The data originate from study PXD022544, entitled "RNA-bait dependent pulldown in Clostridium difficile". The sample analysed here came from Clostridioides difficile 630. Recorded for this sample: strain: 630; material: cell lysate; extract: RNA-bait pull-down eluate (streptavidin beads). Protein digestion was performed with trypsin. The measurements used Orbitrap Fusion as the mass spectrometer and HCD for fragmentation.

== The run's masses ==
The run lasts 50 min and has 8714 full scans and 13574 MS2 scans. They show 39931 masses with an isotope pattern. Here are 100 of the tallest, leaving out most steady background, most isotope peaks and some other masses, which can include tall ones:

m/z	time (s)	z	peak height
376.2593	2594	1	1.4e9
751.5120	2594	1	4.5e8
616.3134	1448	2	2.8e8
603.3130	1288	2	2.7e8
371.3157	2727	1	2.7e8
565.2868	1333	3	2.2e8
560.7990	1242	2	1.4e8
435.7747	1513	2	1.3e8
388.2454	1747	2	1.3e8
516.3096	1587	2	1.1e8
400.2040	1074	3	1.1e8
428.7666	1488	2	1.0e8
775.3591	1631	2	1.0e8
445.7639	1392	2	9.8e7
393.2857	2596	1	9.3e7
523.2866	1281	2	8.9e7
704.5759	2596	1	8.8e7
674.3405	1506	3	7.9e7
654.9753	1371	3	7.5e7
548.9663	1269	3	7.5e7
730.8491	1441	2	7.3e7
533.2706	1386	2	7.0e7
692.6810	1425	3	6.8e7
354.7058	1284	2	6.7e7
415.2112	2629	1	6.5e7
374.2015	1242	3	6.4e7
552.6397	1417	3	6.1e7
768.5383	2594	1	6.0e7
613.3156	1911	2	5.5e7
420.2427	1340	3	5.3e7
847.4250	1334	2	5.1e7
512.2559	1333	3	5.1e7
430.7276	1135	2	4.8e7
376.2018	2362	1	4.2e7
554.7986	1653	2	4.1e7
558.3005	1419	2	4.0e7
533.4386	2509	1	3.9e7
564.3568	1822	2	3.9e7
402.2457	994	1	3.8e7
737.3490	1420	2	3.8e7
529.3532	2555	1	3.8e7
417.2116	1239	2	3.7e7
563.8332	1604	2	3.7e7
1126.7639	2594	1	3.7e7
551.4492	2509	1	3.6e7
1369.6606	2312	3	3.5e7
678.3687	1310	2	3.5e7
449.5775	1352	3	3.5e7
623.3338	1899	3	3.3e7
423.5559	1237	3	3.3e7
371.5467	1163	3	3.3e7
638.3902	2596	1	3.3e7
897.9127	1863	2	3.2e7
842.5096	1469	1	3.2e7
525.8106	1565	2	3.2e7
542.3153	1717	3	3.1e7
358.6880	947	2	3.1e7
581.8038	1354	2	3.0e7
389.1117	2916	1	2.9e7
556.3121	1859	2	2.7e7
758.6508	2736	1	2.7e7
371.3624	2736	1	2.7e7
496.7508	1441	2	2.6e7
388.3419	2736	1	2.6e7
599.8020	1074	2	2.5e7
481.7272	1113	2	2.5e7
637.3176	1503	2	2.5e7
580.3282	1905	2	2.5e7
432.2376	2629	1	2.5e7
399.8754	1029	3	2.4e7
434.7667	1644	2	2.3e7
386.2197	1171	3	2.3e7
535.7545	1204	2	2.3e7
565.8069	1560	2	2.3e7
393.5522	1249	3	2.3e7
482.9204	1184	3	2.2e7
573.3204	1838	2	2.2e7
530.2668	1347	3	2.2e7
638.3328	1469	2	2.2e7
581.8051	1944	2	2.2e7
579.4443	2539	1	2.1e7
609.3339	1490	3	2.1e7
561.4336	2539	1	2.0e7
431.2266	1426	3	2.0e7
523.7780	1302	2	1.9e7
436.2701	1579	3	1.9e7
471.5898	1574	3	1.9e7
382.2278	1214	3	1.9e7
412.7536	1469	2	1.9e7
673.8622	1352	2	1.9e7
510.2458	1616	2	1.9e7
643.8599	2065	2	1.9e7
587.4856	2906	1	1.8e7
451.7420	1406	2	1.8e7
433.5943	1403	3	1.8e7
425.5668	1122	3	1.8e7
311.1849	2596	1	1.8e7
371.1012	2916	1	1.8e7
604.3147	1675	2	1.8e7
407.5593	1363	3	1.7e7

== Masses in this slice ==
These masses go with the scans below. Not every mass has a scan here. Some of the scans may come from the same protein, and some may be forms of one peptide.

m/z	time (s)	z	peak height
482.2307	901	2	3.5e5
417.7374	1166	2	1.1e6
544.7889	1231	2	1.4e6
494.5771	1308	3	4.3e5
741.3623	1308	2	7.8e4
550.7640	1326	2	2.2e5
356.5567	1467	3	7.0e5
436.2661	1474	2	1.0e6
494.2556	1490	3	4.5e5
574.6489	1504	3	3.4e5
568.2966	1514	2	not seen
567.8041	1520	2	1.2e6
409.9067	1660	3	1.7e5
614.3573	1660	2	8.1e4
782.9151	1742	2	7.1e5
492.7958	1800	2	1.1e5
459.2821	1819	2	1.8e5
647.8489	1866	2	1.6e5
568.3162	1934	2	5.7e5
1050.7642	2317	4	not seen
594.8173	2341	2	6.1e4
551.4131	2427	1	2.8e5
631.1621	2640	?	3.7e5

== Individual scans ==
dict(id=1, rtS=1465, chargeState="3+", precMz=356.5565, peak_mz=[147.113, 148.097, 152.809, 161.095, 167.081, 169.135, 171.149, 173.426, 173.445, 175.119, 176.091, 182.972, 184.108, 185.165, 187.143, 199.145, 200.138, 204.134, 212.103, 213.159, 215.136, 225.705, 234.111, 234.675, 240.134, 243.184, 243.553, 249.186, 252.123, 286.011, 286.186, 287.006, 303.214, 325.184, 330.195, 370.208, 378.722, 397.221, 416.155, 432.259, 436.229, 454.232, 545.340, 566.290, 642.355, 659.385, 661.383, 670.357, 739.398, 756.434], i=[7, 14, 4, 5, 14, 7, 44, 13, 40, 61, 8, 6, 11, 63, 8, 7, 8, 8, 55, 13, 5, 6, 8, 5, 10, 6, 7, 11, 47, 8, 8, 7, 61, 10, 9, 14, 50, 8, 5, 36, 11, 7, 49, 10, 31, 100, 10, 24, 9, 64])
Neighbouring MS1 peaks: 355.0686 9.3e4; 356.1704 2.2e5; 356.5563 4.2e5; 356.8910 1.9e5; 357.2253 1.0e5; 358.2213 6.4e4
Top candidate: LVVPNIEKR - very strong
Annotated peaks:
  171.149 internal VV-CO
  175.119 y1
  184.108 internal PN-CO
  185.165 a2
  199.145 internal VV
  212.103 internal PN
  213.159 b2
  286.186 y2-NH3
  303.214 y2
  325.184 internal PNI
  330.195 y5++
  370.208 y6-NH3++
  378.722 y6++
  432.259 y3
  454.232 internal PNIE
  545.340 y4
  642.355 y5-NH3
  659.385 y5
  756.434 y6

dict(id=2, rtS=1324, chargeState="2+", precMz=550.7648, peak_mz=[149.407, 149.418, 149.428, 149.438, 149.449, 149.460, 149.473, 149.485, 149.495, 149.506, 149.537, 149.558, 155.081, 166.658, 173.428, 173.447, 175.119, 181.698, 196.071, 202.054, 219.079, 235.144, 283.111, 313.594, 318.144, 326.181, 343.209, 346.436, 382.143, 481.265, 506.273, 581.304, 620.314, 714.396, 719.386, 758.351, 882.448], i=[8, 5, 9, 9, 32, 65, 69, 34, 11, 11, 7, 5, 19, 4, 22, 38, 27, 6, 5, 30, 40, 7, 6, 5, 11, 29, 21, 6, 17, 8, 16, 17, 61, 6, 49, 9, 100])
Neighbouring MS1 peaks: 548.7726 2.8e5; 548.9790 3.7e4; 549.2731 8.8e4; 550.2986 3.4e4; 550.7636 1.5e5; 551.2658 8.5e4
Top candidate: AM[Oxidation]YVNYPAR - very strong
Annotated peaks:
  155.081 b2-CH4SO
  175.119 y1
  219.079 b2
  318.144 b3-CH4SO
  326.181 y3-NH3
  343.209 y3
  382.143 b3
  506.273 y4
  620.314 y5
  719.386 y6
  882.448 y7

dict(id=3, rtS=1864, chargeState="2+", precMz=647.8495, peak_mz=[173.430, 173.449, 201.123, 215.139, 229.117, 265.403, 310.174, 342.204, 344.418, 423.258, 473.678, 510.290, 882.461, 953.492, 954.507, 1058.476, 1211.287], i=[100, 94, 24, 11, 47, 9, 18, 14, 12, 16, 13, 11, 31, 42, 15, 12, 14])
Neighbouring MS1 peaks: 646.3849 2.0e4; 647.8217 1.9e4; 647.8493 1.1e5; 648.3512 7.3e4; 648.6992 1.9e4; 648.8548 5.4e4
Top candidate: IDIAGTVDSIYK - very strong
Annotated peaks:
  201.123 a2
  229.117 b2
  310.174 y2
  342.204 b3
  423.258 y3
  510.290 y4
  882.461 y8
  953.492 y9

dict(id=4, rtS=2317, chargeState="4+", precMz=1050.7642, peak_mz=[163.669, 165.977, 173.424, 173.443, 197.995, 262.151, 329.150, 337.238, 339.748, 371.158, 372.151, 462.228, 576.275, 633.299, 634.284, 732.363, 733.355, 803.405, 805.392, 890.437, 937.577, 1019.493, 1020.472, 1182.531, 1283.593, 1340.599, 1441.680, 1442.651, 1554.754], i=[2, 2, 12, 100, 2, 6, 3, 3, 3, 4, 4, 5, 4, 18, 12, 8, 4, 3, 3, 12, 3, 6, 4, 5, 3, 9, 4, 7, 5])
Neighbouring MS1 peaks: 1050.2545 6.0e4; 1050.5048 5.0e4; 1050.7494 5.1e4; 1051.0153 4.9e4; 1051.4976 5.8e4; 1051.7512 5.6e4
Top candidate: not identified

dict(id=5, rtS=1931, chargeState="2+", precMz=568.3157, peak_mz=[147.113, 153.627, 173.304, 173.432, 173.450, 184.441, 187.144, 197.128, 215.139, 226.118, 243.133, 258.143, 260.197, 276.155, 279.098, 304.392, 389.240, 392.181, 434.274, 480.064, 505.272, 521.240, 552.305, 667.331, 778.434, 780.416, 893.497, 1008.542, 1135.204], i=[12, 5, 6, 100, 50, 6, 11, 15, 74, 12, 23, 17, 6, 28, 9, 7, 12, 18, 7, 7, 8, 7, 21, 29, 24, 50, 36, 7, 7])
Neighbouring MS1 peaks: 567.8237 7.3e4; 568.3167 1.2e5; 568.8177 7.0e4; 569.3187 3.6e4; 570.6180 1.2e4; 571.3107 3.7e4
Top candidate: EIILDYIEK - very strong
Annotated peaks:
  147.113 y1
  215.139 a2
  243.133 b2
  258.143 y2-H2O
  276.155 y2
  279.098 internal DY
  389.240 y3
  392.181 internal LDY
  552.305 y4
  667.331 y5
  780.416 y6
  893.497 y7

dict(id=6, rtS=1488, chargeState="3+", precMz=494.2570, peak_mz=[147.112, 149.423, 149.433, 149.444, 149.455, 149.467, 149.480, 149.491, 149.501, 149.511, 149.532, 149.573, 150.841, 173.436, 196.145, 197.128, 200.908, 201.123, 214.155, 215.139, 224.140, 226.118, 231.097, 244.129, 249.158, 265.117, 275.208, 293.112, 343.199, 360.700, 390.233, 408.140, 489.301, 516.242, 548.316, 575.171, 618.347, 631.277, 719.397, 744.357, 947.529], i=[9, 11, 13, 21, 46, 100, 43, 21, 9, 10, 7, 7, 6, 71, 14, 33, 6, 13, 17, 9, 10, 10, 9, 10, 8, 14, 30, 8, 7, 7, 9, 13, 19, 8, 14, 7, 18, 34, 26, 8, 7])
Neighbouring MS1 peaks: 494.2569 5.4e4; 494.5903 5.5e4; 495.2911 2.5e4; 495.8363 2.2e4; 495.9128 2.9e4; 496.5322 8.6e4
Top candidate: QIYEDLTEVDKK - very strong
Annotated peaks:
  147.112 y1
  214.155 a2
  224.140 b2-H2O
  275.208 y2
  343.199 internal VDK
  390.233 y3
  408.140 internal YED
  489.301 y4
  516.242 b4-H2O
  618.347 y5
  631.277 b5-H2O
  719.397 y6
  744.357 b6-H2O

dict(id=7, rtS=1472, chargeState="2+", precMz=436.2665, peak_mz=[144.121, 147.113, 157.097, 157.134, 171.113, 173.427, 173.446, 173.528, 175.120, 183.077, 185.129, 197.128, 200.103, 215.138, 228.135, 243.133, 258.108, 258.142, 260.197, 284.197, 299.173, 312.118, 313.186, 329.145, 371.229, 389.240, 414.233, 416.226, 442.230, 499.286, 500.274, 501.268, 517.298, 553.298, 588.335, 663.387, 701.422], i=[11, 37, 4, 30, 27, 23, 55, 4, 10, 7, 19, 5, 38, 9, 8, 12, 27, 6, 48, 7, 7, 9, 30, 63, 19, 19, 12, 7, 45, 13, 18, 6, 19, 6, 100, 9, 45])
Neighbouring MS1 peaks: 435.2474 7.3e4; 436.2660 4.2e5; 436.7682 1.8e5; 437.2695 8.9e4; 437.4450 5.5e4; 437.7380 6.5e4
Top candidate: GIIAQEIK - very strong
Annotated peaks:
  147.113 y1
  157.134 internal IA-CO
  171.113 b2
  185.129 internal IA
  200.103 internal AQ
  215.138 internal EI-CO
  243.133 internal EI
  258.108 internal QE
  260.197 y2
  284.197 b3
  313.186 internal IAQ
  329.145 internal AQE
  371.229 y3-H2O
  389.240 y3
  442.230 internal IAQE
  499.286 y4-H2O
  500.274 y4-NH3
  517.298 y4
  588.335 y5
  701.422 y6

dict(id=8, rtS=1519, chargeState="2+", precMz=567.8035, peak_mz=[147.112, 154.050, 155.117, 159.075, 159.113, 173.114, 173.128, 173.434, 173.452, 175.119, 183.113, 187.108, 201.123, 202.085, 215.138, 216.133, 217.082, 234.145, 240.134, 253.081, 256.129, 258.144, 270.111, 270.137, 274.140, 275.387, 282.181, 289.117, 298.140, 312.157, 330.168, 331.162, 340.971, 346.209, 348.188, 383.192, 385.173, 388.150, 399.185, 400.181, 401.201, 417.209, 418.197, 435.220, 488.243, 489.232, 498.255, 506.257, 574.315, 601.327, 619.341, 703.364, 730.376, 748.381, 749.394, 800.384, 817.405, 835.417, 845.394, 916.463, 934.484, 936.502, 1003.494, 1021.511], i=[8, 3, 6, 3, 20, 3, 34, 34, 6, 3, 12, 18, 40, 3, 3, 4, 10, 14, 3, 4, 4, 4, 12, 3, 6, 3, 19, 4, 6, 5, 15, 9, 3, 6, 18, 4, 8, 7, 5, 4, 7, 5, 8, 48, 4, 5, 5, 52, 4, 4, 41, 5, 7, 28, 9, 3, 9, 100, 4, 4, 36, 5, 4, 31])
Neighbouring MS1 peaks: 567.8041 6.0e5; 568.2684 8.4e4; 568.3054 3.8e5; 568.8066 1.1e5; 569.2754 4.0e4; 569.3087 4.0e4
Top candidate: LSVSELASNSK - very strong
Annotated peaks:
  147.112 y1
  159.075 internal AS
  159.113 internal SV-CO
  173.128 a2
  183.113 b2-H2O
  187.108 internal SV
  201.123 b2
  216.133 y2-H2O
  217.082 internal SE
  234.145 y2
  256.129 internal SVS-H2O
  274.140 internal SVS
  282.181 b3-H2O
  289.117 internal SNS
  312.157 internal SEL-H2O
  330.168 internal SEL
  331.162 y3-NH3
  348.188 y3
  401.201 internal SELA
  417.209 y4-H2O
  418.197 y4-NH3
  435.220 y4
  488.243 y5-H2O
  489.232 y5-NH3
  498.255 b5-H2O
  506.257 y5
  601.327 y6-H2O
  619.341 y6
  730.376 y7-H2O
  748.381 y7
  817.405 y8-H2O
  835.417 y8
  934.484 y9
  1021.511 y10

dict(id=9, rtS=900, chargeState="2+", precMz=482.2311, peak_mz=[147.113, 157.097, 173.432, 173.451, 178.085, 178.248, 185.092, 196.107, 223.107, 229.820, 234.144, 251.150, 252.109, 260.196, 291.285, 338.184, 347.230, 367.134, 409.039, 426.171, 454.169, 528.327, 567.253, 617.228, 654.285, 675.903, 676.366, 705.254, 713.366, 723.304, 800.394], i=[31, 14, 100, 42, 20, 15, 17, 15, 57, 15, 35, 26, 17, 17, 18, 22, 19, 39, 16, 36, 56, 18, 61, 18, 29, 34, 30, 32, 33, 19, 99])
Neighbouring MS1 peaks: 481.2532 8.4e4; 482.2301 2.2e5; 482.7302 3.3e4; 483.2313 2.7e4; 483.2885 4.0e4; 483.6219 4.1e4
Top candidate: YSDNHLSK - strong
Annotated peaks:
  147.113 y1
  223.107 a2
  234.144 y2
  338.184 internal HLS
  347.230 y3
  367.134 internal DNH
  454.169 internal SDNH
  617.228 b5
  713.366 y6
  800.394 y7

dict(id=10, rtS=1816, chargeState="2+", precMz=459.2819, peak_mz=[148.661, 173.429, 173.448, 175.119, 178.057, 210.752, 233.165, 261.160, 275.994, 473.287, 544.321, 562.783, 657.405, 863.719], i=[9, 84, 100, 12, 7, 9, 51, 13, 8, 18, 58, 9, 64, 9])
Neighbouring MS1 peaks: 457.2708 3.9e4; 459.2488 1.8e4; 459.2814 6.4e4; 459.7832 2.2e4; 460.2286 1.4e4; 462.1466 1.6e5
Top candidate: FLIAANLR - very strong
Annotated peaks:
  175.119 y1
  233.165 a2
  261.160 b2
  473.287 y4
  544.321 y5
  657.405 y6

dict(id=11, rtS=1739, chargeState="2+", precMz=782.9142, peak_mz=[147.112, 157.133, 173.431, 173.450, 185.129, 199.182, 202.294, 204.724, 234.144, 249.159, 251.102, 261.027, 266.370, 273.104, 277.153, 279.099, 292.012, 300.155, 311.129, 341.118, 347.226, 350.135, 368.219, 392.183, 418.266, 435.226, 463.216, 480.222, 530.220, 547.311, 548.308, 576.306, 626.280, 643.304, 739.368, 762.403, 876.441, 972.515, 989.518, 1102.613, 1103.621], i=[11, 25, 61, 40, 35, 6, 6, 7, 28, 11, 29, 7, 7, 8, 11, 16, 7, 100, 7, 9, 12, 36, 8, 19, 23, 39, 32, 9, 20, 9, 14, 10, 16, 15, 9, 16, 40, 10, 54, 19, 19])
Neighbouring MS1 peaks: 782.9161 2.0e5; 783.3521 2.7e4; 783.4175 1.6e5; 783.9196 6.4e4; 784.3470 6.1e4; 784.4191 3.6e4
Top candidate: IADYILNNTEAISK - very strong
Annotated peaks:
  147.112 y1
  157.133 a2
  185.129 b2
  234.144 y2
  249.159 internal YI-CO
  251.102 internal DY-CO
  277.153 internal YI
  279.099 internal DY
  300.155 b3
  347.226 y3
  350.135 internal ADY
  392.183 internal DYI
  418.266 y4
  435.226 a4
  463.216 b4
  547.311 y5
  548.308 a5
  576.306 b5
  762.403 y7
  876.441 y8
  972.515 y9-NH3
  989.518 y9
  1102.613 y10
  1103.621 y10 isotope

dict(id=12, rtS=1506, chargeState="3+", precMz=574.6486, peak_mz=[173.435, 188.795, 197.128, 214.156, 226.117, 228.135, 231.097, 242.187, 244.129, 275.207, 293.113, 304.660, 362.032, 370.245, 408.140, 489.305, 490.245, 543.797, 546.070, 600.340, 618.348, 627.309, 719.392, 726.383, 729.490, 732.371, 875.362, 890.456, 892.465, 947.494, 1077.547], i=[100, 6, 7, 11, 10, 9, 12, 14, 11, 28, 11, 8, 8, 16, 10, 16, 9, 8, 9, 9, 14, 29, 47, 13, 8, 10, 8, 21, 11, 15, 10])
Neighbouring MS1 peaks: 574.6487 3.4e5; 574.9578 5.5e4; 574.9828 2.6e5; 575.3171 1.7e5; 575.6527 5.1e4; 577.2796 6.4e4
Against scan 6, the neutral mass is about 241.17 Da heavier. Shared peaks include scan 6's y2, y4, y5 and y6.
Top candidate: LKQIYEDLTEVDKK - very strong
Annotated peaks:
  242.187 b2
  275.207 y2
  370.245 b3
  408.140 internal YED
  489.305 y4
  543.797 b9-H2O++
  600.340 y5-H2O
  618.348 y5
  719.392 y6
  732.371 y12-NH3++
  890.456 b7
  947.494 y8

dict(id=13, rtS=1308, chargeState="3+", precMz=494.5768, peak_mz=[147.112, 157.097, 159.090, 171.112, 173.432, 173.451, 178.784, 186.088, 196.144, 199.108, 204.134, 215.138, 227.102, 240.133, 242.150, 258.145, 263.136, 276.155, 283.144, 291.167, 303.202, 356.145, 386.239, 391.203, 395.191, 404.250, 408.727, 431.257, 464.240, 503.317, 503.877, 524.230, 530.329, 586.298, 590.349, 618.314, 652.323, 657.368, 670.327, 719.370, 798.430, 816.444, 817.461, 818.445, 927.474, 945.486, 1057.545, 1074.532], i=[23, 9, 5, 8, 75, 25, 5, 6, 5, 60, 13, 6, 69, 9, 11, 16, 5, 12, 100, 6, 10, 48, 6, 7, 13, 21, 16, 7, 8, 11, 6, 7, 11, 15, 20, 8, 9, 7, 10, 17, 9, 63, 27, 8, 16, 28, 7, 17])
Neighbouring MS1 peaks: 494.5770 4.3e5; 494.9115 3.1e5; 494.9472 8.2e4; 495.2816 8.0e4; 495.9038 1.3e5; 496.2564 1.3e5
Top candidate: FYPEEPESVKEK - very strong
Annotated peaks:
  147.112 y1
  199.108 internal PE-CO
  227.102 internal PE
  258.145 y2-H2O
  276.155 y2
  283.144 a2
  356.145 internal PEE
  386.239 y3-H2O
  404.250 y3
  408.727 y7++
  464.240 y8-H2O++
  503.317 y4
  586.298 y10++
  590.349 y5
  798.430 y7-H2O
  816.444 y7
  927.474 y8-H2O
  945.486 y8
  1074.532 y9

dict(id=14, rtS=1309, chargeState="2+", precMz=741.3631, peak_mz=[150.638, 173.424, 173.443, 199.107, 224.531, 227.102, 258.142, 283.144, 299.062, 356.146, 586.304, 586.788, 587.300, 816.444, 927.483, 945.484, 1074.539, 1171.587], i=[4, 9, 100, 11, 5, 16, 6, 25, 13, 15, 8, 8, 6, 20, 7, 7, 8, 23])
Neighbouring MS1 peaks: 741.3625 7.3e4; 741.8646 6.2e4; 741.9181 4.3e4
Same neutral mass as scan 13, in a different charge state and at about the same time. Shared peaks include that scan's y7, y8, y9 and y10++.
Top candidate: FYPEEPESVKEK - strong
Annotated peaks:
  258.142 y2-H2O
  283.144 a2
  356.146 internal PEE
  586.304 y10++
  816.444 y7
  927.483 y8-H2O
  945.484 y8
  1074.539 y9
  1171.587 y10

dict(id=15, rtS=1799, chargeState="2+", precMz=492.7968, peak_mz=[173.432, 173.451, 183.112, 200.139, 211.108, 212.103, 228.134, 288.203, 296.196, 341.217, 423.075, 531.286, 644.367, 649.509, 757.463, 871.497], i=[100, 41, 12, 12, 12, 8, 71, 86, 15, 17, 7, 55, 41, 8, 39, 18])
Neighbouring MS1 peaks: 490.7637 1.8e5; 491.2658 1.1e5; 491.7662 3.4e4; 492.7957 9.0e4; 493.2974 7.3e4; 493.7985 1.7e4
Top candidate: INLIGADLR - very strong
Annotated peaks:
  200.139 a2
  211.108 b2-NH3
  228.134 b2
  288.203 y2
  341.217 b3
  531.286 y5
  644.367 y6
  757.463 y7
  871.497 y8

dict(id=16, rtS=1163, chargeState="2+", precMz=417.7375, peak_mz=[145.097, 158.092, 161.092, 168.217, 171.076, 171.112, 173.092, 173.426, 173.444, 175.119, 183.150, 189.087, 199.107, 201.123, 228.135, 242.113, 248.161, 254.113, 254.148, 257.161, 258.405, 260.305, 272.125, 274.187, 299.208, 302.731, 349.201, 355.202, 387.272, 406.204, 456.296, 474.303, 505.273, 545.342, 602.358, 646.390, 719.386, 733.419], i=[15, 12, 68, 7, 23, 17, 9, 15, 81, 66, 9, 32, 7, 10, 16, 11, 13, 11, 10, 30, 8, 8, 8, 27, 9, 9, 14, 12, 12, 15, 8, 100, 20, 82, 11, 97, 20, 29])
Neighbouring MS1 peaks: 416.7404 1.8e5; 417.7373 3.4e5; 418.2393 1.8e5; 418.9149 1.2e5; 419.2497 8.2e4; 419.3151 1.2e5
Top candidate: TSTASIVR - very strong
Annotated peaks:
  145.097 internal TA-CO
  158.092 y1-NH3
  161.092 a2
  171.076 b2-H2O
  173.092 internal TA
  175.119 y1
  189.087 b2
  201.123 internal SI
  257.161 y2-NH3
  272.125 b3-H2O
  274.187 y2
  387.272 y3
  456.296 y4-H2O
  474.303 y4
  545.342 y5
  646.390 y6
  733.419 y7

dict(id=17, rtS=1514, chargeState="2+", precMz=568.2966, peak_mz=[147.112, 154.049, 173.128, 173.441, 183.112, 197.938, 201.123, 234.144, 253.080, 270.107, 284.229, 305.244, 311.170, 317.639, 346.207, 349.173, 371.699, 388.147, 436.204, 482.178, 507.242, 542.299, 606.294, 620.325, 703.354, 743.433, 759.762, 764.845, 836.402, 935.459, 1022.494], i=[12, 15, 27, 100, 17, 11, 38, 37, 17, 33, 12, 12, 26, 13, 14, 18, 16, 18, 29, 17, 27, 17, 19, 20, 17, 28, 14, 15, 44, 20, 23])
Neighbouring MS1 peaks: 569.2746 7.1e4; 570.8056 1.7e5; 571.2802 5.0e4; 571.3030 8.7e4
Compared with scan 8, this peptide measures about 0.99 Da heavier. Recurring here: scan 8's b2, y1 and y2. Shifted by that mass: scan 8's y3 to 349.173, y4 to 436.204, y5 to 507.242, y6 to 620.325, y8 to 836.402.
Top candidate: LSVSELASN[Deamidated]SK - very strong
Annotated peaks:
  147.112 y1
  173.128 a2
  183.112 b2-H2O
  201.123 b2
  234.144 y2
  349.173 y3
  436.204 y4
  507.242 y5
  620.325 y6
  836.402 y8
  935.459 y9
  1022.494 y10

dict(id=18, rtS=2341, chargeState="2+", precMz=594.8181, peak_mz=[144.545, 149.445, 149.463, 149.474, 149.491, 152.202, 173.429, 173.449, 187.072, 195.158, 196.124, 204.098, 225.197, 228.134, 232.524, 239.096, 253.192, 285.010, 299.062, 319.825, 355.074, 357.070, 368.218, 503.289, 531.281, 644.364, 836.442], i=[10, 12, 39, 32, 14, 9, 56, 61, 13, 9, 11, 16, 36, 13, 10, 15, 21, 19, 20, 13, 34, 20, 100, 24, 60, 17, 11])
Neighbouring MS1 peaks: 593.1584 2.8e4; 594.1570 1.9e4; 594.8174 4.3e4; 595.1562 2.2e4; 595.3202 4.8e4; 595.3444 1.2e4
Top candidate: [Delta:H(2)C(2)]-ILDYLNINNA - strong
Annotated peaks:
  187.072 y2-NH3
  204.098 y2
  225.197 a2
  253.192 b2
  368.218 b3
  503.289 a4
  531.281 b4
  644.364 b5

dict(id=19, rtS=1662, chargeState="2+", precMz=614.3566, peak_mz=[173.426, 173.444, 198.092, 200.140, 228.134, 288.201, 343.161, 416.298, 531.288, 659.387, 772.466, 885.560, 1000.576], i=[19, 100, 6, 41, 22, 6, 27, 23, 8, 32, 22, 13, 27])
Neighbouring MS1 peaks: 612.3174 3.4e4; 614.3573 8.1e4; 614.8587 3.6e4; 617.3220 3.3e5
Top candidate: NIDLIGADLRK - very strong
Annotated peaks:
  200.140 a2
  228.134 b2
  343.161 b3
  416.298 y3
  659.387 y6
  772.466 y7
  885.560 y8
  1000.576 y9

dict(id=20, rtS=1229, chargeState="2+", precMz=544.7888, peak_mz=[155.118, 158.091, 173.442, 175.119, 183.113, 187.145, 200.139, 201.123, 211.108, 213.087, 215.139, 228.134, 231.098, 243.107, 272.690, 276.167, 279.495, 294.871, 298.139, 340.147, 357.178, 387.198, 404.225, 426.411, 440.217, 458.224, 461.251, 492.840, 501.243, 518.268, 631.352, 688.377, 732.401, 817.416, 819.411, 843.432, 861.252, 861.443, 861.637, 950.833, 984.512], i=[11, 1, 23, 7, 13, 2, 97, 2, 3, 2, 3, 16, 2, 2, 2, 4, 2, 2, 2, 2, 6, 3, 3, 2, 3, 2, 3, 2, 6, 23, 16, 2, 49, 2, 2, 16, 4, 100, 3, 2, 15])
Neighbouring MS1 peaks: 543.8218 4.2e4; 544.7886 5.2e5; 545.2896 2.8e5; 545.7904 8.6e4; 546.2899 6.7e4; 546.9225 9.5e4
Top candidate: NIETINQTR - very strong
Annotated peaks:
  158.091 y1-NH3
  175.119 y1
  187.145 internal TI-CO
  200.139 a2
  211.108 b2-NH3
  213.087 internal ET-H2O
  215.139 internal TI
  228.134 b2
  231.098 internal ET
  243.107 internal NQ
  276.167 y2
  340.147 b3-NH3
  357.178 b3
  387.198 y3-NH3
  404.225 y3
  440.217 b4-H2O
  458.224 b4
  501.243 y4-NH3
  518.268 y4
  631.352 y5
  732.401 y6
  843.432 y7-H2O
  861.443 y7

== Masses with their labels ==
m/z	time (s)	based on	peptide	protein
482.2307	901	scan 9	YSDNHLSK	Transcriptional regulator, RpiR family (Q184N2)
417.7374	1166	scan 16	TSTASIVR	Transcriptional regulator, RpiR family (Q184N2)
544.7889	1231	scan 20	NIETINQTR	Transcriptional regulator, RpiR family (Q184N2)
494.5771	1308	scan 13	FYPEEPESVKEK	Peptidase, M16 family (Q182Z3)
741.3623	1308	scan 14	FYPEEPESVKEK	Peptidase, M16 family (Q182Z3)
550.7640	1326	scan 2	AM[Oxidation]YVNYPAR	Peptidase, M16 family (Q182Z3)
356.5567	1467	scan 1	LVVPNIEKR	Transcriptional regulator, RpiR family (Q184N2)
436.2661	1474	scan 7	GIIAQEIK	Peptidase, M16 family (Q182Z3)
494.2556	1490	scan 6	QIYEDLTEVDKK	Transcriptional regulator, RpiR family (Q184N2)
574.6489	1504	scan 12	LKQIYEDLTEVDKK	Transcriptional regulator, RpiR family (Q184N2)
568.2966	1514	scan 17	LSVSELASN[Deamidated]SK	Transcriptional regulator, RpiR family (Q184N2)
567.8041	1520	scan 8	LSVSELASNSK	Transcriptional regulator, RpiR family (Q184N2)
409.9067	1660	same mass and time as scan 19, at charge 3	NIDLIGADLRK	Pentapeptide repeat protein (Q181M2)
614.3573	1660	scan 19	NIDLIGADLRK	Pentapeptide repeat protein (Q181M2)
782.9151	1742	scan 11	IADYILNNTEAISK	Transcriptional regulator, RpiR family (Q184N2)
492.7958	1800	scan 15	INLIGADLR	Pentapeptide repeat protein (Q181M2)
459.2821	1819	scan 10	FLIAANLR	Pentapeptide repeat protein (Q181M2)
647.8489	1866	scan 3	IDIAGTVDSIYK	Peptidase, M16 family (Q182Z3)
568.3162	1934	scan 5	EIILDYIEK	Peptidase, M16 family (Q182Z3)
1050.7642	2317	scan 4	unknown	-
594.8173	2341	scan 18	[Delta:H(2)C(2)]-ILDYLNINNA	Transcriptional regulator, RpiR family (Q184N2)
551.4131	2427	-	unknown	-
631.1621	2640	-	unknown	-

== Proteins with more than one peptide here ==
- Scans 1, 6, 8, 9, 11, 12, 16, 17, 18 and 20: 9 peptides of Transcriptional regulator, RpiR family (CD630_30440, Q184N2). These scans cover residues 7-53, 103-111, 212-219, 225-233 and 274-283 of its 283 residues.
- Scans 2, 3, 5, 7, 13 and 14: 5 peptides of Peptidase, M16 family (CD630_26600, Q182Z3). These scans cover residues 138-145, 162-182, 236-247 and 338-346 of its 428 residues.
- Scans 10, 15 and 19: 3 peptides of Pentapeptide repeat protein (CD630_36210, Q181M2). These scans cover residues 201-220 and 223-230 of its 288 residues.